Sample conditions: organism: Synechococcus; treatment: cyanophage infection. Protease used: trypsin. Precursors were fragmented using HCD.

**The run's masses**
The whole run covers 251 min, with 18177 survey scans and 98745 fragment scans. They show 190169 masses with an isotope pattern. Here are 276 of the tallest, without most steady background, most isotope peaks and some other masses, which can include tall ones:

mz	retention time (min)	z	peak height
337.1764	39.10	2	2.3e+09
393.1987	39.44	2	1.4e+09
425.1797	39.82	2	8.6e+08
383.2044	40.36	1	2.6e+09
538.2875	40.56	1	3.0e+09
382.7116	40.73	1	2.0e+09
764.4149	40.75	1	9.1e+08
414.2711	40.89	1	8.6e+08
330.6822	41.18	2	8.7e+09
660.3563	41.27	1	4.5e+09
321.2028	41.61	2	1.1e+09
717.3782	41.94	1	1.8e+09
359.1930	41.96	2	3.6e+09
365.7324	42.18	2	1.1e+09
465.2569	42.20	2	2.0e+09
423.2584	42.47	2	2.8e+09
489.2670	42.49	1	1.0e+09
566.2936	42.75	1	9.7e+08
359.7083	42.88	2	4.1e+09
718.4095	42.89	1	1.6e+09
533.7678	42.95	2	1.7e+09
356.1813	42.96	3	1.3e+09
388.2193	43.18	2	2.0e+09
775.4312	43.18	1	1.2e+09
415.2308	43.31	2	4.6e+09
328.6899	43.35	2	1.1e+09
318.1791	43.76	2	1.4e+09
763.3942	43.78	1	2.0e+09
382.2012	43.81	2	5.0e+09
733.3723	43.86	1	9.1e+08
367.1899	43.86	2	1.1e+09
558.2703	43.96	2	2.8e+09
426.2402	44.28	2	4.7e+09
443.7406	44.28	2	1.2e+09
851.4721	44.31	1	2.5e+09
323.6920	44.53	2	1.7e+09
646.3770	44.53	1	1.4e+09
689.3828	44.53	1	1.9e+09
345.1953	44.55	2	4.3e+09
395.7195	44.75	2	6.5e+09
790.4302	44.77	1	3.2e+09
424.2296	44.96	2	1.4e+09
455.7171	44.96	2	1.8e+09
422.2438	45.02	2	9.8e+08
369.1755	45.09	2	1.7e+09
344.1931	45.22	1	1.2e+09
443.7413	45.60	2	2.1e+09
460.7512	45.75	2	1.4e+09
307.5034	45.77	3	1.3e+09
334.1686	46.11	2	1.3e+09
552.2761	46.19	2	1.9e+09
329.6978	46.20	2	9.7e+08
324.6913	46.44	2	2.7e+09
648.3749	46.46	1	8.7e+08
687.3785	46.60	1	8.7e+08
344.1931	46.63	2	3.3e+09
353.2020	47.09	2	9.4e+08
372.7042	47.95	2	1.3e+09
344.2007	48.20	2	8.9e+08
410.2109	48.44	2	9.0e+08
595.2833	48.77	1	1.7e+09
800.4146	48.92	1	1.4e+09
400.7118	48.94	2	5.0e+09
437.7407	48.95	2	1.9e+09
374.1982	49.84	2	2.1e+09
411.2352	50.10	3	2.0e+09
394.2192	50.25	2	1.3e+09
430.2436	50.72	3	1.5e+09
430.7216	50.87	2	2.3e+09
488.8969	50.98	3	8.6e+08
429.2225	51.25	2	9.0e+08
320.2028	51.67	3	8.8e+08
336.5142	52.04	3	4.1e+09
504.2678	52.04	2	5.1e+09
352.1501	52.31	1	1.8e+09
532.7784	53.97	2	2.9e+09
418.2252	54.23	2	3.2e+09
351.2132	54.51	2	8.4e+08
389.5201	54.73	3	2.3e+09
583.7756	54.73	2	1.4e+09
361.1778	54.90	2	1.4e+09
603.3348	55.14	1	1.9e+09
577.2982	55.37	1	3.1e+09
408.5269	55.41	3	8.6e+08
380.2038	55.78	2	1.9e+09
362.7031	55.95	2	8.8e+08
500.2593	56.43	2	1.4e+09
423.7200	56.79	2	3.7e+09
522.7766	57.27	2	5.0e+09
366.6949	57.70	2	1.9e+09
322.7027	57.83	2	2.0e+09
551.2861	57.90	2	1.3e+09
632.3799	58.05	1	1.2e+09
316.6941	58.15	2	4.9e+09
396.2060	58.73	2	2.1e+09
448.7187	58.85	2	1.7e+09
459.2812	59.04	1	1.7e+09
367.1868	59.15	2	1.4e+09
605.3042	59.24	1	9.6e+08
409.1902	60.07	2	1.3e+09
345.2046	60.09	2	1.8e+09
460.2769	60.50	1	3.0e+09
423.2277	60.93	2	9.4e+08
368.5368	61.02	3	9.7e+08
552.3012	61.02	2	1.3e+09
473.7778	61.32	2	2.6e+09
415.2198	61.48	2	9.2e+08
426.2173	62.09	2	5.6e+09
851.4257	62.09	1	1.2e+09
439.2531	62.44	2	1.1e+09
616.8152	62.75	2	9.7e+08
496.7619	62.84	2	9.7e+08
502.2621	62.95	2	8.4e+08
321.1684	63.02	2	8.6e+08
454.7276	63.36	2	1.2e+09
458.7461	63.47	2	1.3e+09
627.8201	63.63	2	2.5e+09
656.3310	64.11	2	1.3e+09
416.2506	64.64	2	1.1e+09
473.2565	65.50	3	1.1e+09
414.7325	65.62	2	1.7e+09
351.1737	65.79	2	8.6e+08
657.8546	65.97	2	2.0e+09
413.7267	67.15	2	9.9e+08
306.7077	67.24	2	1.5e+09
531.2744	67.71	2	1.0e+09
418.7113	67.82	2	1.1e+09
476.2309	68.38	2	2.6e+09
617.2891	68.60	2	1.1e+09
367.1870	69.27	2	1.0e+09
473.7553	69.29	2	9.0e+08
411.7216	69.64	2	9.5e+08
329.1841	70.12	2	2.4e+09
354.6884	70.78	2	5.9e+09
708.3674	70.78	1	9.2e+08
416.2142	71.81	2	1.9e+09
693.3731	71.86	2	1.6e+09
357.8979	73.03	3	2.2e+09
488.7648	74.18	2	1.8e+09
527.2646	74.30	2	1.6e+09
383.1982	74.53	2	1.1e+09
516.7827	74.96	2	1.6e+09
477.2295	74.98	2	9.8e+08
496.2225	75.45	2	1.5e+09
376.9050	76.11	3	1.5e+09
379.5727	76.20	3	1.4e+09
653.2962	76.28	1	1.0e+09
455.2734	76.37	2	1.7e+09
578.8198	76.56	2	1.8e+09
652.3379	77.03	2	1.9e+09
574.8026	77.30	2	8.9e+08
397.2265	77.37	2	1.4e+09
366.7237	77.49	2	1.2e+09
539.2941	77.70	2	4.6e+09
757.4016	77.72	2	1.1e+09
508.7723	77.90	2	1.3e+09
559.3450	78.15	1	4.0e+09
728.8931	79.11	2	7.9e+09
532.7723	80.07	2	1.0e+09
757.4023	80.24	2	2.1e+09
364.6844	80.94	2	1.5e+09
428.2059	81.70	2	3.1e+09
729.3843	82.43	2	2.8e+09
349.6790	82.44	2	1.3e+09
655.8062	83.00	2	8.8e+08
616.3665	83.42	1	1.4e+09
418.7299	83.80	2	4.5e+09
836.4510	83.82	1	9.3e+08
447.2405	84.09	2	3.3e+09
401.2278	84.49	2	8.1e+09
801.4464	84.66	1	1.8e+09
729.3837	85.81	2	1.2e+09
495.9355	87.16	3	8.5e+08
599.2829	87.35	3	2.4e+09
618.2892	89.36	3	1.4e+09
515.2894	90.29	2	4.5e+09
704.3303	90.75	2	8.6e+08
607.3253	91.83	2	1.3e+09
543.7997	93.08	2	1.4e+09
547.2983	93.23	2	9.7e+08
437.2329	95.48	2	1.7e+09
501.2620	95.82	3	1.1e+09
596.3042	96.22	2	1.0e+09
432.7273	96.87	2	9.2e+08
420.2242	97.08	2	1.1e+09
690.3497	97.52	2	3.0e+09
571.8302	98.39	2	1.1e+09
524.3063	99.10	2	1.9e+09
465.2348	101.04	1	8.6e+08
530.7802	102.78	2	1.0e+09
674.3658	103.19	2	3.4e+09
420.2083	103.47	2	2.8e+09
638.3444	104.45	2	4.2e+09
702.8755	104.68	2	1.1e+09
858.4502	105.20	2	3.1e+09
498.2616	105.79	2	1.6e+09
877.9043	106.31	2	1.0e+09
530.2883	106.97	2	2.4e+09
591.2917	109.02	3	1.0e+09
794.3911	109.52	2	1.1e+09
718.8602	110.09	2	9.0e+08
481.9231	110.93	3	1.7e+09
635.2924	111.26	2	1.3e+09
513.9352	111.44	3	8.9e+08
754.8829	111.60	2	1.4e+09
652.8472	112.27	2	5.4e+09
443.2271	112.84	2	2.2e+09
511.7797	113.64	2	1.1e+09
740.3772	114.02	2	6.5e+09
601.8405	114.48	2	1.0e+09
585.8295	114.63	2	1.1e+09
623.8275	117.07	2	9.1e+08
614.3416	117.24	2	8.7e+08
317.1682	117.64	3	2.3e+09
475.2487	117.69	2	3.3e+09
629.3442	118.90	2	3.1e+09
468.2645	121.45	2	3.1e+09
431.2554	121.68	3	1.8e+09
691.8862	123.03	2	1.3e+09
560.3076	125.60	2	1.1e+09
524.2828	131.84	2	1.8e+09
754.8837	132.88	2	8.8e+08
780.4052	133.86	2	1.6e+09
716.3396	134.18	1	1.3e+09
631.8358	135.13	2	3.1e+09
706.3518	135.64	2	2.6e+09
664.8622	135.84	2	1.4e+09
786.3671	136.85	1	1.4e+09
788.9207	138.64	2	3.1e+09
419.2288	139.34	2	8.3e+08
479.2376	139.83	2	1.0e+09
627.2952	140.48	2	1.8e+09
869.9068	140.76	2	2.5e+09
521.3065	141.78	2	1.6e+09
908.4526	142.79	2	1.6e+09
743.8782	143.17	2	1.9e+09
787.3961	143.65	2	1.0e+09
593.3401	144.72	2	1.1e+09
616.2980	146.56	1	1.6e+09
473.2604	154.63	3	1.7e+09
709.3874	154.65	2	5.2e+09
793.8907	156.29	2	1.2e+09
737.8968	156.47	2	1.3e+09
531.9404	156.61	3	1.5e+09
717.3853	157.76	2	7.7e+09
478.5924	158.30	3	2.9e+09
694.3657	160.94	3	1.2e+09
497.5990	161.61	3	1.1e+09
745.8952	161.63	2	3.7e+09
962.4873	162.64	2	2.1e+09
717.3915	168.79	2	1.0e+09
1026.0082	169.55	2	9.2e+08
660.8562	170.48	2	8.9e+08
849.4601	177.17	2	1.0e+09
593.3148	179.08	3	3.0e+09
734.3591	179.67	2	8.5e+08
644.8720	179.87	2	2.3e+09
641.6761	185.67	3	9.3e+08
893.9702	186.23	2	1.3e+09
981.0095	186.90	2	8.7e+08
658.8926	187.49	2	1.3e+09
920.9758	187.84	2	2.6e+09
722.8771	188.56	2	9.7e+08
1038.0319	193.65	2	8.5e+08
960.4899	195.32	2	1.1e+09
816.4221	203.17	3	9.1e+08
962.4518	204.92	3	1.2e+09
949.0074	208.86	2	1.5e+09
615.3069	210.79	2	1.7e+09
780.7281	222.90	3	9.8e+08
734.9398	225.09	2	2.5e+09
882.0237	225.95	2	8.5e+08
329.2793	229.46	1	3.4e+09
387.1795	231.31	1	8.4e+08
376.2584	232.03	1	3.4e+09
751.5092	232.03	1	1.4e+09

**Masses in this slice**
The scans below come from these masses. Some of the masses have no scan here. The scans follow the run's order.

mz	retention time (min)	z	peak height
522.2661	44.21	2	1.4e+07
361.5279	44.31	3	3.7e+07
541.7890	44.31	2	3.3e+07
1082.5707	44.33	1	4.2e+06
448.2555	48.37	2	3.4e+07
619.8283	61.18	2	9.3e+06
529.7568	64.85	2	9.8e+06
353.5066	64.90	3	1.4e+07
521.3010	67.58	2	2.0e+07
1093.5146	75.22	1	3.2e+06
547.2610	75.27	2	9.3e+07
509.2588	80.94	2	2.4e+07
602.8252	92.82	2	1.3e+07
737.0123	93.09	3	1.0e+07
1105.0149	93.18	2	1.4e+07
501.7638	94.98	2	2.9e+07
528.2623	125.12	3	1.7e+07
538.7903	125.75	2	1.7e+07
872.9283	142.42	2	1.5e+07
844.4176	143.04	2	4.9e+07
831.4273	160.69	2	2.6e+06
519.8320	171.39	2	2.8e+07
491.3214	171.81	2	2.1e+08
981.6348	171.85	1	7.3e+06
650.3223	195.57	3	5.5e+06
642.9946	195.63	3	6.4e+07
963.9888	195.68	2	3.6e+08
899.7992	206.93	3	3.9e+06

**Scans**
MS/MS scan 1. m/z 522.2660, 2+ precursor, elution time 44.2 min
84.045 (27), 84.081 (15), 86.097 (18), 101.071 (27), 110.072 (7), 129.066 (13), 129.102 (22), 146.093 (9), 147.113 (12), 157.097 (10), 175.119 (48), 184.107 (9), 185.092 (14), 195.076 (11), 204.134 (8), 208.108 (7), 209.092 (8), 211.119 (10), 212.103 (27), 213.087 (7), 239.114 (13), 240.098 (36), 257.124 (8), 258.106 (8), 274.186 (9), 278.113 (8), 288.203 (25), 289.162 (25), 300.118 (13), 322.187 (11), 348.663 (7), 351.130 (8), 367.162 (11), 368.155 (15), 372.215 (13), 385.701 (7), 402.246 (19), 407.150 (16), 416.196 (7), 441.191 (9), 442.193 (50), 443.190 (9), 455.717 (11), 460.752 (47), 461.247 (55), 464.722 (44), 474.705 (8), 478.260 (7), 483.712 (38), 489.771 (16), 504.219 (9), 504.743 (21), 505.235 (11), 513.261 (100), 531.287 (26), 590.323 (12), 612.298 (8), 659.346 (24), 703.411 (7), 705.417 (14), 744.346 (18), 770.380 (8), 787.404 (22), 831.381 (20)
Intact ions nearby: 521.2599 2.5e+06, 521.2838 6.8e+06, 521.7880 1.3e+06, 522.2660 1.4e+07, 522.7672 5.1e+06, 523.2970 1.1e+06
Peak identities:
imm(E-H2O)	84.05
imm(L/I)	86.10
a1+	101.07
y1+	175.12
b2-H2O+	239.11
b2-NH3+	240.10
b2+	257.12
y2+	289.16
b3-NH3+	368.16
y3+	402.25
parent-H2O++	513.26
y4+	531.29
y5+	659.35
y6-NH3+	770.38
y6+	787.40
Putative peptide: QQQQELNR 99%

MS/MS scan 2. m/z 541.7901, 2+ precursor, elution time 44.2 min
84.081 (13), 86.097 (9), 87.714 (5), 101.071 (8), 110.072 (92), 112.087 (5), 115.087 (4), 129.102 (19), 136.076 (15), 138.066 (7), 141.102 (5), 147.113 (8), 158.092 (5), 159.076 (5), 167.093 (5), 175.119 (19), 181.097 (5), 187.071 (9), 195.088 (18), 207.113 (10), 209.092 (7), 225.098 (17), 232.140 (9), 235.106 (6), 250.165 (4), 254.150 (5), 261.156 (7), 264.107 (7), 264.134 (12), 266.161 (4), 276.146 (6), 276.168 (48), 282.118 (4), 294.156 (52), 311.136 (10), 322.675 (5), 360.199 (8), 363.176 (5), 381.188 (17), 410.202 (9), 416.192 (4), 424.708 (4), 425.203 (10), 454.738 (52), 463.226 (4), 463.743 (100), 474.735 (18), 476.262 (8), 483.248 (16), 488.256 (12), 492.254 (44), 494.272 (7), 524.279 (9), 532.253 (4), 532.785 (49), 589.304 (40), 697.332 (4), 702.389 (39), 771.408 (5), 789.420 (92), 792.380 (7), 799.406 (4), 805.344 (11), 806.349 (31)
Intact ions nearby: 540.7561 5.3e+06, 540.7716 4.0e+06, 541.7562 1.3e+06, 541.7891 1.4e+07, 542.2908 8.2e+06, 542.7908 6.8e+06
Peak identities:
imm(L/I)	86.10
imm(Q)	101.07
imm(H)	110.07
imm(R-NH3)	112.09
a2+	129.10
y1-NH3+	158.09
int GH-CO	167.09
y1+	175.12
int GH	195.09
int HS	225.10
y2+	232.14
int GHS-H2O	264.11
a3+	266.16
b3-H2O+	276.15
int GHS	282.12
b3+	294.16
y3+	360.20
b4-H2O+	363.18
b4+	381.19
y8++	463.74
b5-H2O+	476.26
y9-H2O++	483.25
y4+	488.26
y9++	492.25
b5+	494.27
parent-H2O++	532.79
y5+	589.30
y6+	702.39
y7-H2O+	771.41
y7+	789.42
Putative peptide: VGHSLTQQGR 99%

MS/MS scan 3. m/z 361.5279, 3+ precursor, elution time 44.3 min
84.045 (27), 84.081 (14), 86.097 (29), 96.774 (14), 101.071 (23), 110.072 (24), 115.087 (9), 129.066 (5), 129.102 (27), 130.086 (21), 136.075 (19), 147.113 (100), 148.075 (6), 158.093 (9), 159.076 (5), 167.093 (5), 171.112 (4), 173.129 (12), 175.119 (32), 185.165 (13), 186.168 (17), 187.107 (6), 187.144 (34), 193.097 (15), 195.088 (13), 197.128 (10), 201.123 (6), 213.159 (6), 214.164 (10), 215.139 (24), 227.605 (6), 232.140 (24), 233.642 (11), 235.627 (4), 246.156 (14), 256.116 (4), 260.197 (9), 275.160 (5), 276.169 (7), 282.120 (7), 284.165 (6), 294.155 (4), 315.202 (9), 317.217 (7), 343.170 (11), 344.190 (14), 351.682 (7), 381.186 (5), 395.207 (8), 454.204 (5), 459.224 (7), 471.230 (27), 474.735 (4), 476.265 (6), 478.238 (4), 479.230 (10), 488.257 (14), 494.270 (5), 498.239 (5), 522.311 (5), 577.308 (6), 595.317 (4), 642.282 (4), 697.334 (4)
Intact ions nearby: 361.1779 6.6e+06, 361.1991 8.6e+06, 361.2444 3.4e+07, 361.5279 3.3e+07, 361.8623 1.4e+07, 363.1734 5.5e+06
The same neutral mass as scan 2, at another charge and at about the same time. Shared peaks include scan 2's b3+, b4+, b5+, y1+, y2+ and y4+.
Peak identities:
imm(Q-NH3)	84.05
imm(L/I)	86.10
imm(Q)	101.07
imm(H)	110.07
a2+	129.10
y1-NH3+	158.09
y1+	175.12
y2+	232.14
int GHS	282.12
b3+	294.16
y3-NH3+	343.17
b4+	381.19
y4-NH3+	471.23
b5-H2O+	476.27
y4+	488.26
b5+	494.27
b6-H2O+	577.31
b6+	595.32
Putative peptide: VGHSLTQQGR 99%

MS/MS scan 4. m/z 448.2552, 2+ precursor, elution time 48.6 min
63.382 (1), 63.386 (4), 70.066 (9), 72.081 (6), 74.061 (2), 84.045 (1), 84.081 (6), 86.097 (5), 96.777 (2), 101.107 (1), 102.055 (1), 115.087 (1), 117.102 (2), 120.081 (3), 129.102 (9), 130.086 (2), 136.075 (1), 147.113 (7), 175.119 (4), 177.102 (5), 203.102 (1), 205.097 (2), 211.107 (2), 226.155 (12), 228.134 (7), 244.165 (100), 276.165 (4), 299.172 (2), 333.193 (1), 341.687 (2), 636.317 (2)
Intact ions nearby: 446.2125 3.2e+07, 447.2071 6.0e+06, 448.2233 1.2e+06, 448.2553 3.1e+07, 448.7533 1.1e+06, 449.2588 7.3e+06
Peak identities:
imm(K-NH3)	84.08
imm(L/I)	86.10
imm(K)	101.11
y1-H2O+	129.10
y1-NH3+	130.09
y1+	147.11
b6+	636.32
Putative peptide: [Carbamidomethyl]-AADHALLK 25%; alternatively AADH[Carbamidomethyl]ALLK 10%
Same sequence; the site is what is uncertain.

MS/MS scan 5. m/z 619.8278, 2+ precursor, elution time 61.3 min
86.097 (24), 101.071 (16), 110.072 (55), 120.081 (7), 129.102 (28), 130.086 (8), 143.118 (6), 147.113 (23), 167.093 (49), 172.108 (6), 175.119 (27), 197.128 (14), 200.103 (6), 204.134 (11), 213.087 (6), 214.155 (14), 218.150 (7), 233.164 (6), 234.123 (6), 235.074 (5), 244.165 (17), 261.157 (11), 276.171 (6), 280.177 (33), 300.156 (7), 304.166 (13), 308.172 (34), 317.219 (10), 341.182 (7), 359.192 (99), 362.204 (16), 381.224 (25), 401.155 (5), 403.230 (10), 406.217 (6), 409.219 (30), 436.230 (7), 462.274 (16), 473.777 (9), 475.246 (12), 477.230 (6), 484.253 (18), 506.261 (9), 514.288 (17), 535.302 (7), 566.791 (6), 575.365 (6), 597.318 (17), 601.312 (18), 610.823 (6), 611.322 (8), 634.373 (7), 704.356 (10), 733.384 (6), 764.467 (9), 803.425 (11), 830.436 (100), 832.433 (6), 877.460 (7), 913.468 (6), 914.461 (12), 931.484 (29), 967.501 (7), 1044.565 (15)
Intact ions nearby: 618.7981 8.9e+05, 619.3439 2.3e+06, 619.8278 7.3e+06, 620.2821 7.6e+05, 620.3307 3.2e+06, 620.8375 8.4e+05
Peak identities:
imm(L/I)	86.10
imm(Q)	101.07
imm(H)	110.07
y1+	175.12
a3+	244.17
a4+	381.22
b4+	409.22
y8-H2O++	475.25
y8++	484.25
parent-H2O++	610.82
parent-H2O++ isotope	611.32
y6+	733.38
y7+	830.44
y8+	967.50
Putative peptide: SALHPSQTLER 99%

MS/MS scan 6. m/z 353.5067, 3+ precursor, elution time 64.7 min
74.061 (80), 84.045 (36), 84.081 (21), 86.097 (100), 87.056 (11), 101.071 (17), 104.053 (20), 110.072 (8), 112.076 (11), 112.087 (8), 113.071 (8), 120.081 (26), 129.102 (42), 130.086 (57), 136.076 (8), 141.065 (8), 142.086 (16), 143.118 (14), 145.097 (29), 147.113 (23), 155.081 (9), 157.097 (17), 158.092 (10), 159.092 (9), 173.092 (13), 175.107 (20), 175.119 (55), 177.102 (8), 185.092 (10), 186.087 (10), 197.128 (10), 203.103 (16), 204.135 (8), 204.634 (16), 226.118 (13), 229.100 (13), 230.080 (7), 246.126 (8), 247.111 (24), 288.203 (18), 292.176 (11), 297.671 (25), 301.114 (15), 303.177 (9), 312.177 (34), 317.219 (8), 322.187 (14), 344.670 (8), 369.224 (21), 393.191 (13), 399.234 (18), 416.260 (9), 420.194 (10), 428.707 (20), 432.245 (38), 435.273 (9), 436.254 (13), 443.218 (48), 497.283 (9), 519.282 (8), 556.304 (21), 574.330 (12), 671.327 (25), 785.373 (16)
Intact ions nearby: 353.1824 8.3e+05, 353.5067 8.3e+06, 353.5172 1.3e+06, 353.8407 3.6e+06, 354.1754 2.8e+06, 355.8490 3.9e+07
Peak identities:
a1+	74.06
imm(L/I)	86.10
imm(N)	87.06
imm(M)	104.05
imm(H)	110.07
imm(R-NH3)	112.09
int TA-CO	145.10
int TA-H2O	155.08
y1-NH3+	158.09
int TA	173.09
a2+	175.11
y1+	175.12
b2-H2O+	185.09
int AN	186.09
b2+	203.10
int AND	301.11
y2+	312.18
y6++	393.19
y7-NH3++	420.19
y7++	428.71
y3+	443.22
y4+	556.30
y5+	671.33
y6+	785.37
Putative peptide: TTANDLMHR 99%

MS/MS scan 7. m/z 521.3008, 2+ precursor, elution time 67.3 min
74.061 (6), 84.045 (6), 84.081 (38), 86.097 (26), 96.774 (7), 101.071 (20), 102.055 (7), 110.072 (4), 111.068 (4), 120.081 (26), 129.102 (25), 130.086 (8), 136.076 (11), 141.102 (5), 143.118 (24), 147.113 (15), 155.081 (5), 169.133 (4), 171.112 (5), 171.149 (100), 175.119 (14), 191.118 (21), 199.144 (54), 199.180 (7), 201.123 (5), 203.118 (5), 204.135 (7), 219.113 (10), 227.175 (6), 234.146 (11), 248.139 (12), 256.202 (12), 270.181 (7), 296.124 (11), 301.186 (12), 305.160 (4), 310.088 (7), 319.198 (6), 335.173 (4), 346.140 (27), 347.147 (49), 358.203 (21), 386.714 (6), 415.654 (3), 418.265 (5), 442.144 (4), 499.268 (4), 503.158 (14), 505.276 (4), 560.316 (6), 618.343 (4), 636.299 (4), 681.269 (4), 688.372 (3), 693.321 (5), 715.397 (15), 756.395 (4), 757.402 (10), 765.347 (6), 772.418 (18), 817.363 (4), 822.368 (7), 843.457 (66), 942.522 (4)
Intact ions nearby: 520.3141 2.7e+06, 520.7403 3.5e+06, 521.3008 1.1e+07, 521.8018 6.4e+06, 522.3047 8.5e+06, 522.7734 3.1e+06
Peak identities:
imm(T)	74.06
imm(E-H2O)	84.05
imm(K-NH3)	84.08
imm(E)	102.06
y1-H2O+	129.10
y1-NH3+	130.09
int VA-CO	143.12
y1+	147.11
int GP	155.08
int VA	171.11
a2+	171.15
b2+	199.14
y2-NH3+	201.12
b3+	270.18
y3-H2O+	301.19
y3+	319.20
y7++	358.20
y8++	386.71
y4+	418.27
y6+	618.34
y7+	715.40
y8+	772.42
y9+	843.46
y10+	942.52
Putative peptide: VVAGPAEVTAK 99%

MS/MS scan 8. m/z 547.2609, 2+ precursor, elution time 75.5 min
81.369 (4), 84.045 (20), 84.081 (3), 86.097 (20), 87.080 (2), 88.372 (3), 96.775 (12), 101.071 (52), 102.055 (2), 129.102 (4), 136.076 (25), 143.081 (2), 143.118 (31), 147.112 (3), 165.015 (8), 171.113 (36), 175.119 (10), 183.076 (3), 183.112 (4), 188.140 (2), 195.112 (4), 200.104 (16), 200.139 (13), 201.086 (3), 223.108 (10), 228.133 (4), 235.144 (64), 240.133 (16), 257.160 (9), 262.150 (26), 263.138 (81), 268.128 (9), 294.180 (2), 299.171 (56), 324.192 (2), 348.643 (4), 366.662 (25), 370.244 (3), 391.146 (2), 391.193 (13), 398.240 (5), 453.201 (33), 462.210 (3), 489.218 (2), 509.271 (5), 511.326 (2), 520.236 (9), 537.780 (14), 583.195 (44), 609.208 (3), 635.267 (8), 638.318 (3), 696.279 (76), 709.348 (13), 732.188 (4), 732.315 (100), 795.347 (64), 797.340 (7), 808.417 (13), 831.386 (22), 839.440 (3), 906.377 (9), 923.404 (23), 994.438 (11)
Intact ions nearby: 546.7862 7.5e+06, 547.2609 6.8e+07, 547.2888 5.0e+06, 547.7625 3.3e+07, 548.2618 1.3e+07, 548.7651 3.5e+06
Peak identities:
imm(E-H2O)	84.05
imm(E)	102.06
imm(Y)	136.08
y1+	175.12
a2+	235.14
y2+	262.15
b2+	263.14
y6++	366.66
y3+	391.19
y8-NH3++	489.22
y4+	520.24
y5+	635.27
y6+	732.32
y7+	831.39
y8+	994.44
Putative peptide: VYVPDEESR 99%

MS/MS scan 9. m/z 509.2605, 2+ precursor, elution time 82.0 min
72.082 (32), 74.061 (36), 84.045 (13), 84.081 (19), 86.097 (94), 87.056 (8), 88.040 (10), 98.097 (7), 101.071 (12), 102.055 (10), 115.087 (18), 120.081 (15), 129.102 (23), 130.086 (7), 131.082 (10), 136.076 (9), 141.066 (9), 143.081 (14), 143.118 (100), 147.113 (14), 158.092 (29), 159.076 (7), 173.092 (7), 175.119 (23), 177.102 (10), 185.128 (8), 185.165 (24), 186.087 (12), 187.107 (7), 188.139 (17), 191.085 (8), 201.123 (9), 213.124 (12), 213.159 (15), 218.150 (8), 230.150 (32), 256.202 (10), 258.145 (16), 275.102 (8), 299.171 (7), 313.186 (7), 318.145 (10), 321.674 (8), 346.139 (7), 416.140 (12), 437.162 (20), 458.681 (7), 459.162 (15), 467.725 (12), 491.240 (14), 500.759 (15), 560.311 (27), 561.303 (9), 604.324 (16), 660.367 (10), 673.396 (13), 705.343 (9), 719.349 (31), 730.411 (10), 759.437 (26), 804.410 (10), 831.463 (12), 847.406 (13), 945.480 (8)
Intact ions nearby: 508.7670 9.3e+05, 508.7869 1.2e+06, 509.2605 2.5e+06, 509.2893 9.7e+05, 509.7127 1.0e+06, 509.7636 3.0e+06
Peak identities:
imm(V)	72.08
imm(Q-NH3)	84.05
imm(L/I)	86.10
imm(D)	88.04
imm(Q)	101.07
a1+	143.12
y1-NH3+	158.09
y1+	175.12
b2+	299.17
y4+	491.24
y5+	604.32
y6+	719.35
y7+	847.41
Putative peptide: [Carbamidomethyl]-LQDIGC[Carbamidomethyl]VR 90%

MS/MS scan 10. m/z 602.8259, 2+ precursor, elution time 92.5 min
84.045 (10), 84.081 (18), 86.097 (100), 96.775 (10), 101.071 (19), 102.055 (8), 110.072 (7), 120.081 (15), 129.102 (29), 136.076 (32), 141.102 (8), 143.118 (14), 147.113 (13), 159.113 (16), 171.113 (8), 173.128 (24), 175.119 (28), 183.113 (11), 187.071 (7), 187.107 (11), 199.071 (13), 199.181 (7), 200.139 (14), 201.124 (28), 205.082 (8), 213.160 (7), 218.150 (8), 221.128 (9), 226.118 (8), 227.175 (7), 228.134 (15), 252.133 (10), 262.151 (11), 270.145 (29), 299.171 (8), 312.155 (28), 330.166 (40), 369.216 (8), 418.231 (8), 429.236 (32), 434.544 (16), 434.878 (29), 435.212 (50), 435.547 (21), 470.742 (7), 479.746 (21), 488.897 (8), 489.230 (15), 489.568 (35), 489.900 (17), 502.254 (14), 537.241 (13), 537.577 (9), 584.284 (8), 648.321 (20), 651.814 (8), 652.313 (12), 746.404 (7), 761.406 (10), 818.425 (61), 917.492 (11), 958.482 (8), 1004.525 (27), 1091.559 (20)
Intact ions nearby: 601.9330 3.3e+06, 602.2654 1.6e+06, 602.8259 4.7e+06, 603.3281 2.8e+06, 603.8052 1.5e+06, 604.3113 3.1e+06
Peak identities:
imm(E-H2O)	84.05
imm(K-NH3)	84.08
imm(L/I)	86.10
imm(E)	102.06
y1-H2O+	129.10
y1+	147.11
a2+	173.13
b2-H2O+	183.11
y2-H2O+	200.14
b2+	201.12
y2+	218.15
b3-H2O+	270.15
y3-NH3+	330.17
b4-H2O+	369.22
y4+	418.23
y6+	648.32
y7+	761.41
y8+	818.43
y9+	917.49
y10+	1004.53
y11+	1091.56
Putative peptide: ISSVGLTEAEAK 99%

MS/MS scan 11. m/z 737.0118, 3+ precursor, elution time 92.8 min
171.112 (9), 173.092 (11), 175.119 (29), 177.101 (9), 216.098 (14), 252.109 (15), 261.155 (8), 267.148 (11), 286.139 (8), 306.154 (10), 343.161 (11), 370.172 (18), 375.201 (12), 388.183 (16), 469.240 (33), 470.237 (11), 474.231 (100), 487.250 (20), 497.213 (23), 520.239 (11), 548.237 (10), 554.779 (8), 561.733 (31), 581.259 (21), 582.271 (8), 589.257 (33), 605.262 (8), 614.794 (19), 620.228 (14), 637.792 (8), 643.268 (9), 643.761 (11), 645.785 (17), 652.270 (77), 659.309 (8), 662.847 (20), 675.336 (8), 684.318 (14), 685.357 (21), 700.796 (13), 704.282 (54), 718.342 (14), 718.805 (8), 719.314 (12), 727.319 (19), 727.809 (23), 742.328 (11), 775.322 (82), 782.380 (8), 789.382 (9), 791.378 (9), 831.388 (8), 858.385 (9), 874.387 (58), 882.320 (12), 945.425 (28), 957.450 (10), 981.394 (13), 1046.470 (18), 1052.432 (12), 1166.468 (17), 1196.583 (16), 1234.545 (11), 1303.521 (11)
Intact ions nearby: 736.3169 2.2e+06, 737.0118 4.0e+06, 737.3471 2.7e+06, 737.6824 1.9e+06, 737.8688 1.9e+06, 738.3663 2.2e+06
Peak identities:
int AV	171.11
b2+	173.09
y1+	175.12
int TN	216.10
int VAD	286.14
b4-H2O+	370.17
b4+	388.18
b5-H2O+	469.24
y4+	474.23
b5+	487.25
y5+	589.26
y6+	704.28
y7+	775.32
b9-H2O+	858.39
y8+	874.39
y9+	945.43
y10+	1046.47
y12+	1234.55
Putative peptide: ATNTVSQSSVSTTAVADDPSDR 99%

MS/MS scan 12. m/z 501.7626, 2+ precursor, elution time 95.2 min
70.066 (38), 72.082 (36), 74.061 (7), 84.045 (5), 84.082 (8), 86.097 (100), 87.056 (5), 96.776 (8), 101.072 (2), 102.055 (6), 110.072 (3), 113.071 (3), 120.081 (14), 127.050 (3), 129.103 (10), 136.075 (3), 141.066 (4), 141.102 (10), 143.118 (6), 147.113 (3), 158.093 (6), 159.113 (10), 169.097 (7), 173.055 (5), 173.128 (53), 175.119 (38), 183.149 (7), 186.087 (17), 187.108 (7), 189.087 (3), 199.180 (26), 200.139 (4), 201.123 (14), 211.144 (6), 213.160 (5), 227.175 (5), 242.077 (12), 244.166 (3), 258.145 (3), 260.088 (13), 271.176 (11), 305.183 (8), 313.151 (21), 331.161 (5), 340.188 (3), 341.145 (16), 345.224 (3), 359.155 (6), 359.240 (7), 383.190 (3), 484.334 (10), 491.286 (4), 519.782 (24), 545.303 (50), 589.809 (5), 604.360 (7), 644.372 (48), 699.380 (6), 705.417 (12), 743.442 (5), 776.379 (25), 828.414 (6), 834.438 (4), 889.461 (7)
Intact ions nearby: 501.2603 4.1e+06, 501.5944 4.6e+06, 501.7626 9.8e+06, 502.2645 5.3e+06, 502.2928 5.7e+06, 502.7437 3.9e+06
Peak identities:
imm(V)	72.08
imm(E-H2O)	84.05
imm(L/I)	86.10
imm(E)	102.06
y1-NH3+	158.09
int SV-CO	159.11
int SV-H2O	169.10
b2+	173.06
y1+	175.12
int SV	187.11
b3-H2O+	242.08
b3+	260.09
y2-NH3+	271.18
a4+	331.16
b4-H2O+	341.15
b4+	359.16
y3+	359.24
y5+	545.30
y6+	644.37
y7+	743.44
b9+	828.41
Putative peptide: GDSVVGEALR 99%

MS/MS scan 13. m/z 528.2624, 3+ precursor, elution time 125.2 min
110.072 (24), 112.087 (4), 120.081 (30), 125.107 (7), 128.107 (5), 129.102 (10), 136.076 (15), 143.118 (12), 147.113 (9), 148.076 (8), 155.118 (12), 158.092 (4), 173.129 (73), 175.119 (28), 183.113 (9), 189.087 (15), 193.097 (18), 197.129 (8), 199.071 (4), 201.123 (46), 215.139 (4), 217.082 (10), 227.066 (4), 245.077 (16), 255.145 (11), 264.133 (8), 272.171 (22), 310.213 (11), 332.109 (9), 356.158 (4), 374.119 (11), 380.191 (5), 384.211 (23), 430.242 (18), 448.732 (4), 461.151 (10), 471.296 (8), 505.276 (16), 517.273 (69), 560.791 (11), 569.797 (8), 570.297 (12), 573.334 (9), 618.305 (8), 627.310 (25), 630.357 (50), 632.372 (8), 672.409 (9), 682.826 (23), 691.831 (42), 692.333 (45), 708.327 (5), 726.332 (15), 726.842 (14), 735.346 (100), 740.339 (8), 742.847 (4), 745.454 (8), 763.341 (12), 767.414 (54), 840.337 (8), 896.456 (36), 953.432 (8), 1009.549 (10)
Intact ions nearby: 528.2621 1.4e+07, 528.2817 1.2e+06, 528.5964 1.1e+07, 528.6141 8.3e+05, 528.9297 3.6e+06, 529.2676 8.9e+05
Peak identities:
imm(H)	110.07
imm(R-NH3)	112.09
y1-NH3+	158.09
a2+	173.13
y1+	175.12
b2-H2O+	183.11
int SE-CO	189.09
int SE-H2O	199.07
b2+	201.12
int SE	217.08
int ED-H2O	227.07
int ED	245.08
y2-NH3+	255.15
y2+	272.17
int SED	332.11
int EDE	374.12
int LEH	380.19
y7++	384.21
y4+	430.24
y8++	448.73
int SEDE	461.15
y9++	505.28
y5+	517.27
y10-H2O++	560.79
y10++	569.80
y11-H2O++	618.31
y11++	627.31
y6+	630.36
y12-H2O++	682.83
y12++	691.83
y12++ isotope	692.33
y13++	735.35
y7+	767.41
y8+	896.46
y9+	1009.55
Putative peptide: LSEDELEHLSGTPR 99%

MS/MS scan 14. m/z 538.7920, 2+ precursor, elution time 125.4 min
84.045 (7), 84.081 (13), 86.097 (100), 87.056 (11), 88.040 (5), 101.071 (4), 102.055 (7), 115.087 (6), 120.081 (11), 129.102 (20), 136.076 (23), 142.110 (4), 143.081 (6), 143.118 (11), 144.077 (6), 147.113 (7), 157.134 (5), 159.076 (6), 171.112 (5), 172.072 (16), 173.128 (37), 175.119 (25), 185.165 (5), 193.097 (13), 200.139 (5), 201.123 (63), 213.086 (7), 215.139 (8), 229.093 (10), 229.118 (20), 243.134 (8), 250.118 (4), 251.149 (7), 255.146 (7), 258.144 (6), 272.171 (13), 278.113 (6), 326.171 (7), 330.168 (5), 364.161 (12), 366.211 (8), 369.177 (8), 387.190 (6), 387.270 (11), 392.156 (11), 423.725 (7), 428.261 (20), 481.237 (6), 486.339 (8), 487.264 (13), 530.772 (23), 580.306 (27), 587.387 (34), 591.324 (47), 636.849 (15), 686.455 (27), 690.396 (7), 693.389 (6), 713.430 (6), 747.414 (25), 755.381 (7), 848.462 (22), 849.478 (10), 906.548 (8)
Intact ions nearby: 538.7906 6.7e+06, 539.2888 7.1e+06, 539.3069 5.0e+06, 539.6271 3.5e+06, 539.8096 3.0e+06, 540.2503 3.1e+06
Peak identities:
imm(L/I)	86.10
a1+	88.04
imm(Y)	136.08
int TG	159.08
y1+	175.12
a2+	201.12
int LT	215.14
b2+	229.12
y2-NH3+	255.15
int TGV	258.14
y2+	272.17
b3+	330.17
b4-H2O+	369.18
b4+	387.19
y4+	428.26
y5+	591.32
y6+	690.40
y7+	747.41
y8+	848.46
Putative peptide: DLTGVYGVPR 99%

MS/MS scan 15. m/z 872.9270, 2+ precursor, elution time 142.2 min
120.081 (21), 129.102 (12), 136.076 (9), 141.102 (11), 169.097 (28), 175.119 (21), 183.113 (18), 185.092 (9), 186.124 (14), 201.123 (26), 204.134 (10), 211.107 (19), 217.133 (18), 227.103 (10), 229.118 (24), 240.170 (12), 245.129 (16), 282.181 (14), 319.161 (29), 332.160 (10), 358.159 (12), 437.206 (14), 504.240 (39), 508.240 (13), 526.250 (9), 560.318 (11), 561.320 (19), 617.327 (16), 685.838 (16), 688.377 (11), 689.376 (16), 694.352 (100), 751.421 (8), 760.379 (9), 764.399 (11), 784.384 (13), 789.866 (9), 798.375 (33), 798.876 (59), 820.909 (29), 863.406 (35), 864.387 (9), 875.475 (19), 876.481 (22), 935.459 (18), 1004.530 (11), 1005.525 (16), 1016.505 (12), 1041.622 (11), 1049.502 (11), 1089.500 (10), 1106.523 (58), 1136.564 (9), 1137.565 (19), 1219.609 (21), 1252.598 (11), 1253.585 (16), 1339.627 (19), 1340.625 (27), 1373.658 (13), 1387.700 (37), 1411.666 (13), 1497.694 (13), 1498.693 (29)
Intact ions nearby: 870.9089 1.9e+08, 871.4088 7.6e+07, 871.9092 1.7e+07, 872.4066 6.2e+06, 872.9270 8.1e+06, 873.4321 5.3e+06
Peak identities:
imm(F)	120.08
int PA-CO	141.10
int PA	169.10
a2+	201.12
b2-H2O+	211.11
int EP	227.10
b2+	229.12
int PAL	282.18
y2+	319.16
b3+	358.16
b4-H2O+	437.21
y4+	504.24
b5-H2O+	508.24
b5+	526.25
y5+	617.33
y13-NH3++	685.84
y13++	694.35
y6+	764.40
y8+	935.46
y9+	1049.50
y10-NH3+	1089.50
y10+	1106.52
y11+	1219.61
y13+	1387.70
Putative peptide: EVEPALGNGNFLGQK[Carbamidomethyl]D 50%; alternatively EVEPALGNGNFLGQKD[Carbamidomethyl] 25%
Same sequence; the site is what is uncertain.

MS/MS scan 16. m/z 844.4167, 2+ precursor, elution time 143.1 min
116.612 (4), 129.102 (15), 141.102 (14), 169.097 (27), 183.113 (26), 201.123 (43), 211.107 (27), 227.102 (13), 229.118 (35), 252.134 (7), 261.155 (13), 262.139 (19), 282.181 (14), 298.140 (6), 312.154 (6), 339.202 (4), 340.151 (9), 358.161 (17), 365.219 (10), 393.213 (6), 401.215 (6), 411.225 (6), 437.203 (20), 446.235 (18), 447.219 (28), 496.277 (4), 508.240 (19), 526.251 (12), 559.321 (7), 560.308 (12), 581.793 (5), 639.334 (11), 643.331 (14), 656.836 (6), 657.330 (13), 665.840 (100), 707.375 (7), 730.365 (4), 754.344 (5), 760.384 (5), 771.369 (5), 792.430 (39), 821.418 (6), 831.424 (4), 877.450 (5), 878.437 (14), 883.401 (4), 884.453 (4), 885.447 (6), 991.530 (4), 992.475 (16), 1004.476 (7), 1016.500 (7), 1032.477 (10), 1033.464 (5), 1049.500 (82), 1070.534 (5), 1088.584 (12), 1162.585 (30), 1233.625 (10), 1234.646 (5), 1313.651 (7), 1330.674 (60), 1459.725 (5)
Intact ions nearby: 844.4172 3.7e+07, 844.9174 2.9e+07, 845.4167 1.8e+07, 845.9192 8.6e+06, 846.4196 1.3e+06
Peak identities:
int PA-CO	141.10
int PA	169.10
a2+	201.12
b2-H2O+	211.11
int EP	227.10
b2+	229.12
y2+	262.14
int PAL	282.18
int EPA	298.14
int PALG	339.20
b3-H2O+	340.15
b3+	358.16
int EPAL	411.23
b4-H2O+	437.20
y4+	447.22
b5-H2O+	508.24
b5+	526.25
y5+	560.31
y11++	581.79
b6+	639.33
y13-H2O++	656.84
y13-NH3++	657.33
y13++	665.84
y6+	707.38
y14++	730.37
y7+	821.42
y8+	878.44
y9+	992.48
y10-NH3+	1032.48
y10+	1049.50
y11+	1162.59
y12+	1233.63
y13-NH3+	1313.65
y13+	1330.67
y14+	1459.73
Putative peptide: EVEPALGNGNFLGQKD 99%

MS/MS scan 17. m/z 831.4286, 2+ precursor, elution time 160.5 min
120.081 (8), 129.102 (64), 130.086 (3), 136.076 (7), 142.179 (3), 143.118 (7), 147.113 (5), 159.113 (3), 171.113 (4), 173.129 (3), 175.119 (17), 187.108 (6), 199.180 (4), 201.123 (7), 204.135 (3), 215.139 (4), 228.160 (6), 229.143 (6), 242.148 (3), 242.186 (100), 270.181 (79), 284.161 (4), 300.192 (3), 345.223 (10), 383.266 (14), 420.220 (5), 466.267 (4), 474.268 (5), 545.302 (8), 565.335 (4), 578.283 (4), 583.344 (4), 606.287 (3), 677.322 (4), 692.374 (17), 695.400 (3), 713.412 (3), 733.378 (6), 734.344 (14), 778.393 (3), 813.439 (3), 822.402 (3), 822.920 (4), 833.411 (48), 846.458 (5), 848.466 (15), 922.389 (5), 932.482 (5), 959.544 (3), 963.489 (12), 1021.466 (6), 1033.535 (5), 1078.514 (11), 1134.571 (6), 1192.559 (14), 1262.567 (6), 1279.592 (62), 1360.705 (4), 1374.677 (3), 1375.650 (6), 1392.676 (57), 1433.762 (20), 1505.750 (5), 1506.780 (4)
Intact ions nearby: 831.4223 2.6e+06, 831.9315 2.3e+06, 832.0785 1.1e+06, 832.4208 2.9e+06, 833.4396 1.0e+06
Peak identities:
imm(F)	120.08
a1+	129.10
int GI-CO	143.12
int GI	171.11
int IS-CO	173.13
y1+	175.12
int IS	201.12
a2+	242.19
b2+	270.18
y3+	345.22
b3+	383.27
y4+	474.27
y5+	545.30
y6+	692.37
parent-NH3++	822.92
y8+	848.47
y9+	963.49
y10+	1078.51
y11+	1192.56
y12-NH3+	1262.57
y12+	1279.59
y13-NH3+	1375.65
y13+	1392.68
y14+	1505.75
Putative peptide: [Carbamidomethyl]-VLISNDDGVFAEGIR 80%

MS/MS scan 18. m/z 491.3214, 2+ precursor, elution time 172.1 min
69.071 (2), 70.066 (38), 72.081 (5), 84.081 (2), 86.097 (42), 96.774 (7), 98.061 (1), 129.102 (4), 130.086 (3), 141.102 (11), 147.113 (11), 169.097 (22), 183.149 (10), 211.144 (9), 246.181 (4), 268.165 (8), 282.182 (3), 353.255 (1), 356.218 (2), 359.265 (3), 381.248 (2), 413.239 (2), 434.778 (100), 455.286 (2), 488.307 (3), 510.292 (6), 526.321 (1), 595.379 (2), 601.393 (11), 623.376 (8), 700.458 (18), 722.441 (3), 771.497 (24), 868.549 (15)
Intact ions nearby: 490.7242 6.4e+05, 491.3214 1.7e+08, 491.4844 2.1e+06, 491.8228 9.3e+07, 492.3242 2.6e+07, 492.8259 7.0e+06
Peak identities:
imm(P)	70.07
imm(V)	72.08
imm(K-NH3)	84.08
imm(L/I)	86.10
y1-H2O+	129.10
y1-NH3+	130.09
int PA-CO	141.10
y1+	147.11
int PA	169.10
a2+	183.15
b2+	211.14
y2+	246.18
int PAV	268.17
b3+	282.18
a4+	353.26
int LEL	356.22
y3+	359.27
b4+	381.25
int AVLE	413.24
y8++	434.78
int VLEL	455.29
y4+	488.31
int PAVLE	510.29
a6+	595.38
y5+	601.39
b6+	623.38
y6+	700.46
y7+	771.50
y8+	868.55
Putative peptide: IPAVLELVK 99%

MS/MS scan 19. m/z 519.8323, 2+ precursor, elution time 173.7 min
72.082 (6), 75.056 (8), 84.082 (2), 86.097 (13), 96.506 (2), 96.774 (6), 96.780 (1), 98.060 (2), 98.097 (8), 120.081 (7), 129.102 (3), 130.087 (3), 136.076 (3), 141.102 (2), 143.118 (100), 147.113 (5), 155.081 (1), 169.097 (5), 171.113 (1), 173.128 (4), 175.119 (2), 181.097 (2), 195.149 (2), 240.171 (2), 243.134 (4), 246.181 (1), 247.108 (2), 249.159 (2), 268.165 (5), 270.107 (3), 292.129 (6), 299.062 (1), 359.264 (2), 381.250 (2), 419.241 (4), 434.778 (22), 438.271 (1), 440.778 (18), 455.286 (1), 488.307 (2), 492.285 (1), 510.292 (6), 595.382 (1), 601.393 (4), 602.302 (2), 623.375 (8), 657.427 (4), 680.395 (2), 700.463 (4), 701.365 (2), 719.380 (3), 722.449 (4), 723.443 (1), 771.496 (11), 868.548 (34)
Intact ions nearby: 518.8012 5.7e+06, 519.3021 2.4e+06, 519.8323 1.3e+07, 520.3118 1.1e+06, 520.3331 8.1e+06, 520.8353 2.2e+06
Compared with scan 18, the neutral mass is about 57.02 Da heavier. Recurring here: that scan's y2+, y3+, y4+, y5+, y6+, y7+, y8+ and y8++. Moved by the same mass: that scan's b2+ to 268.17, b4+ to 438.27, b6+ to 680.40.
Peak identities:
imm(V)	72.08
imm(K-NH3)	84.08
imm(L/I)	86.10
y1-H2O+	129.10
y1-NH3+	130.09
int PA-CO	141.10
a1+	143.12
y1+	147.11
int PA	169.10
b1+	171.11
a2+	240.17
int LE	243.13
y2+	246.18
b2+	268.17
y3+	359.26
int PAVL	381.25
y8++	434.78
b4+	438.27
int VLEL	455.29
y4+	488.31
int PAVLE	510.29
y5+	601.39
int PAVLEL	623.38
b6+	680.40
y6+	700.46
y7+	771.50
y8+	868.55
Putative peptide: [Carbamidomethyl]-IPAVLELVK 85%

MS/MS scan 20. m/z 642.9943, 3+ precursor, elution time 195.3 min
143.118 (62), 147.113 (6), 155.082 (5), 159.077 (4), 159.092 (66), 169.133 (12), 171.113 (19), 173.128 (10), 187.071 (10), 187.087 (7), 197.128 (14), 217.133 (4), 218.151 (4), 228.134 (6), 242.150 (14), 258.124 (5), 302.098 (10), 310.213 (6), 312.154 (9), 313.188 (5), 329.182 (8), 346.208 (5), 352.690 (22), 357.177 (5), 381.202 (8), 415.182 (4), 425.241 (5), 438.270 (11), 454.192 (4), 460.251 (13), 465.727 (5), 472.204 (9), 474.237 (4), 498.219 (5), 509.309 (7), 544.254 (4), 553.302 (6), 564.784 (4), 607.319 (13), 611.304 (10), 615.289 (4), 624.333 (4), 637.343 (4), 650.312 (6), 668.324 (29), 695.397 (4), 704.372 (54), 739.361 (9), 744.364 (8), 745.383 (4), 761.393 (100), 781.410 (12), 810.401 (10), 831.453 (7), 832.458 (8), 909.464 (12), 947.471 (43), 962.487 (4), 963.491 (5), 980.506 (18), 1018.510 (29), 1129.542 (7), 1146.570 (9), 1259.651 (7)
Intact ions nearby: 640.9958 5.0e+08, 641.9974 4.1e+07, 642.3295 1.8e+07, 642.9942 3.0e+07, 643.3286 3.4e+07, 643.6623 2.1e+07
Peak identities:
a2+	143.12
y1+	147.11
int GP	155.08
int GE-CO	159.08
imm(W)	159.09
int PV-CO	169.13
b2+	171.11
int GE	187.07
int PV	197.13
y2+	218.15
b3+	228.13
int LQ	242.15
int AW	258.12
int GED	302.10
int PVL	310.21
int DPV	312.15
int LQA	313.19
y3-NH3+	329.18
y3+	346.21
y6++	352.69
b4+	357.18
y7++	381.20
int IGED	415.18
int DPVL	425.24
int PVLQ	438.27
b5-H2O+	454.19
y4+	460.25
y8-NH3++	465.73
b5+	472.20
y8++	474.24
int PVLQA	509.31
y5+	607.32
b7-H2O+	650.31
b7+	668.32
y6+	704.37
y7-NH3+	744.36
y7+	761.39
b8+	781.41
b9+	909.46
y8+	947.47
b10-H2O+	962.49
b10-H2O+ isotope	963.49
b10+	980.51
y9+	1018.51
y10-NH3+	1129.54
y10+	1146.57
y11+	1259.65
Putative peptide: GIGEDPVLQAWGPFNQAK 99%

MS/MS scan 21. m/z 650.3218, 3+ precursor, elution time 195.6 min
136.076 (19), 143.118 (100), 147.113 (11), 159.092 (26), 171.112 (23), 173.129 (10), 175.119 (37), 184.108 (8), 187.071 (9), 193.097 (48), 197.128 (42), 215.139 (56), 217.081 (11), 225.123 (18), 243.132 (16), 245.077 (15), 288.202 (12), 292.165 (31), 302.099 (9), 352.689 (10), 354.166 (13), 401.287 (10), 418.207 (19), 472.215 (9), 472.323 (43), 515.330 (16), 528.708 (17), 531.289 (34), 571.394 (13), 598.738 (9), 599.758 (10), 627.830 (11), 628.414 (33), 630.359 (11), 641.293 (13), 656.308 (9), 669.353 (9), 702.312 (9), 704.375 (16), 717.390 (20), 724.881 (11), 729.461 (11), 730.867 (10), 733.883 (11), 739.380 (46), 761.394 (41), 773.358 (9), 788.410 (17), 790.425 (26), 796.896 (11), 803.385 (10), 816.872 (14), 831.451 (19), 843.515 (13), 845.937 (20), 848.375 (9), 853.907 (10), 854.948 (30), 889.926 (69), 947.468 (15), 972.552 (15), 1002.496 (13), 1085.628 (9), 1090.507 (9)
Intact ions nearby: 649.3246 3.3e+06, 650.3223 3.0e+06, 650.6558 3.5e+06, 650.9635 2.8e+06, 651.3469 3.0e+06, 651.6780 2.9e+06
Peak identities:
a2+	143.12
y1+	147.11
imm(W)	159.09
b2+	171.11
y6++	352.69
y6+	704.38
y7+	761.39
y14++	796.90
b8+	803.39
y16++	889.93
y8+	947.47
b10+	1002.50
Putative peptide: GIGEDPVLQAWGPFNQAK + a sodium ion in place of a proton (+21.982 Da) (site open) 40%

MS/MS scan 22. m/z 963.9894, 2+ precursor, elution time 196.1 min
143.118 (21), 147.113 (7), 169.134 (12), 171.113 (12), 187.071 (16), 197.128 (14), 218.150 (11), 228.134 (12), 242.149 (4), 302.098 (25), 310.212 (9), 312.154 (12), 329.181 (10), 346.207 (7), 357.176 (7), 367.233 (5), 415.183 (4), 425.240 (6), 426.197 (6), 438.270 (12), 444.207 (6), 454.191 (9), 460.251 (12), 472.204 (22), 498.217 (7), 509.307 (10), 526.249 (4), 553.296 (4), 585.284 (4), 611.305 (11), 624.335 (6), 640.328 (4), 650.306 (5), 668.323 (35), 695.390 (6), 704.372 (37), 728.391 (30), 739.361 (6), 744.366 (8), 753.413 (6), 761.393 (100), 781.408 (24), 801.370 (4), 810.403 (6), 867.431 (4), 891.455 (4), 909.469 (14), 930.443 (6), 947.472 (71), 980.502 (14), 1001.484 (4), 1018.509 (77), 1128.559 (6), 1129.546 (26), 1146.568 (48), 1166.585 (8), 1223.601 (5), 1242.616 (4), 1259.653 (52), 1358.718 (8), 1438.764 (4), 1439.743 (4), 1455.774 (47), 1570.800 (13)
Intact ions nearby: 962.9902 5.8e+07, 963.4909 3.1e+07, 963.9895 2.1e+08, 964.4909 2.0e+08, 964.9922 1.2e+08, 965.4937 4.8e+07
Same neutral mass as scan 20, in a different charge state. The peaks in common include that scan's y3+, y4+, y6+, y7+, y8+, y9+, y10+ and y11+.
Peak identities:
a2+	143.12
y1+	147.11
int PV-CO	169.13
b2+	171.11
int GE	187.07
int PV	197.13
y2+	218.15
b3+	228.13
int LQ	242.15
int GED	302.10
int PVL	310.21
int DPV	312.15
y3-NH3+	329.18
y3+	346.21
b4+	357.18
int IGED	415.18
int DPVL	425.24
int PVLQ	438.27
a5+	444.21
b5-H2O+	454.19
y4+	460.25
b5+	472.20
int PVLQA	509.31
a7+	640.33
b7+	668.32
int PVLQAW	695.39
y6+	704.37
y13++	728.39
y7-NH3+	744.37
a8+	753.41
y7+	761.39
b8+	781.41
b9-H2O+	891.46
b9+	909.47
y8-NH3+	930.44
y8+	947.47
b10+	980.50
y9-NH3+	1001.48
y9+	1018.51
y10-NH3+	1129.55
y10+	1146.57
b11+	1166.59
b12+	1223.60
y11-NH3+	1242.62
y11+	1259.65
y12+	1358.72
y13+	1455.77
y14+	1570.80
Putative peptide: GIGEDPVLQAWGPFNQAK 99%

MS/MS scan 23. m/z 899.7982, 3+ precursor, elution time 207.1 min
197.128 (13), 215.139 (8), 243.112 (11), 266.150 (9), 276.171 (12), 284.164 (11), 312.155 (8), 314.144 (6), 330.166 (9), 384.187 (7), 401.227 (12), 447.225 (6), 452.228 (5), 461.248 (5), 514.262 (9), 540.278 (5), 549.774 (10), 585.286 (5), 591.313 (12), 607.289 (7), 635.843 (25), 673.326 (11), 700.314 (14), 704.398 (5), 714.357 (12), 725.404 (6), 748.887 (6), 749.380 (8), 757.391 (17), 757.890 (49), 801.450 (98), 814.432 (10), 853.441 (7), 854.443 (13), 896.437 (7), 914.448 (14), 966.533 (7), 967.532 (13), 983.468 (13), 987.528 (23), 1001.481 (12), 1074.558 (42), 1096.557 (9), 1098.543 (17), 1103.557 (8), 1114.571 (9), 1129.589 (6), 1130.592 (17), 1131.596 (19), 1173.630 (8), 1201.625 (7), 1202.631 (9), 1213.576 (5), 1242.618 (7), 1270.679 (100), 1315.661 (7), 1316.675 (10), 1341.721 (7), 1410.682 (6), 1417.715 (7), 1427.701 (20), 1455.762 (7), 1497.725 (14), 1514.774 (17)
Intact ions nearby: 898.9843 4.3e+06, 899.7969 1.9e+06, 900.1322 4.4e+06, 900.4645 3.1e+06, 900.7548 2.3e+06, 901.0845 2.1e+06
Peak identities:
b2-H2O+	197.13
b2+	215.14
b3-H2O+	312.16
int QNA	314.14
b3+	330.17
y7++	401.23
int PGSETL	585.29
y5+	591.31
y11++	635.84
b7+	700.31
y6+	704.40
y7+	801.45
b9-H2O+	896.44
b9+	914.45
b10-H2O+	983.47
y8+	987.53
b10+	1001.48
y9+	1074.56
b11-H2O+	1096.56
b11+	1114.57
y10+	1173.63
b12+	1242.62
y11+	1270.68
y12+	1341.72
b14-NH3+	1410.68
b14+	1427.70
y13+	1455.76
Putative peptide: ITDPGSETLSIQNAPVSWPISSLER 99%

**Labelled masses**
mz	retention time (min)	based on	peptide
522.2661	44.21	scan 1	QQQQELNR
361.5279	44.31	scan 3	VGHSLTQQGR
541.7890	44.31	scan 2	VGHSLTQQGR
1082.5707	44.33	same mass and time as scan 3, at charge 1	VGHSLTQQGR
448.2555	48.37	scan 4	[Carbamidomethyl]-AADHALLK (only a guess)
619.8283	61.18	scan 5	SALHPSQTLER
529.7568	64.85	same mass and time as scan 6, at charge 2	TTANDLMHR
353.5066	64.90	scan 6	TTANDLMHR
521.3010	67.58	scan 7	VVAGPAEVTAK
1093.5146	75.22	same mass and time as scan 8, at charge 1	VYVPDEESR
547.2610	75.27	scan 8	VYVPDEESR
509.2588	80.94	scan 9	[Carbamidomethyl]-LQDIGC[Carbamidomethyl]VR
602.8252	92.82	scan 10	ISSVGLTEAEAK
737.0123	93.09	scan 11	ATNTVSQSSVSTTAVADDPSDR
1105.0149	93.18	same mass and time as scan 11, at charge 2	ATNTVSQSSVSTTAVADDPSDR
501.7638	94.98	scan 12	GDSVVGEALR
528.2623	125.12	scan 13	LSEDELEHLSGTPR
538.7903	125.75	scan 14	DLTGVYGVPR
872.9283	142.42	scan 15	EVEPALGNGNFLGQK[Carbamidomethyl]D (uncertain)
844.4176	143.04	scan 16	EVEPALGNGNFLGQKD
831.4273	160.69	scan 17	[Carbamidomethyl]-VLISNDDGVFAEGIR (uncertain)
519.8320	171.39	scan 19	[Carbamidomethyl]-IPAVLELVK
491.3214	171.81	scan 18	IPAVLELVK
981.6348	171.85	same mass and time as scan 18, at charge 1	IPAVLELVK
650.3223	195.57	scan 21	GIGEDPVLQAWGPFNQAK, carrying a sodium ion in place of a proton (+21.982 Da) at an undetermined site (only a guess)
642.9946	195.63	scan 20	GIGEDPVLQAWGPFNQAK
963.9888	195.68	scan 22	GIGEDPVLQAWGPFNQAK
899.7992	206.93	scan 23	ITDPGSETLSIQNAPVSWPISSLER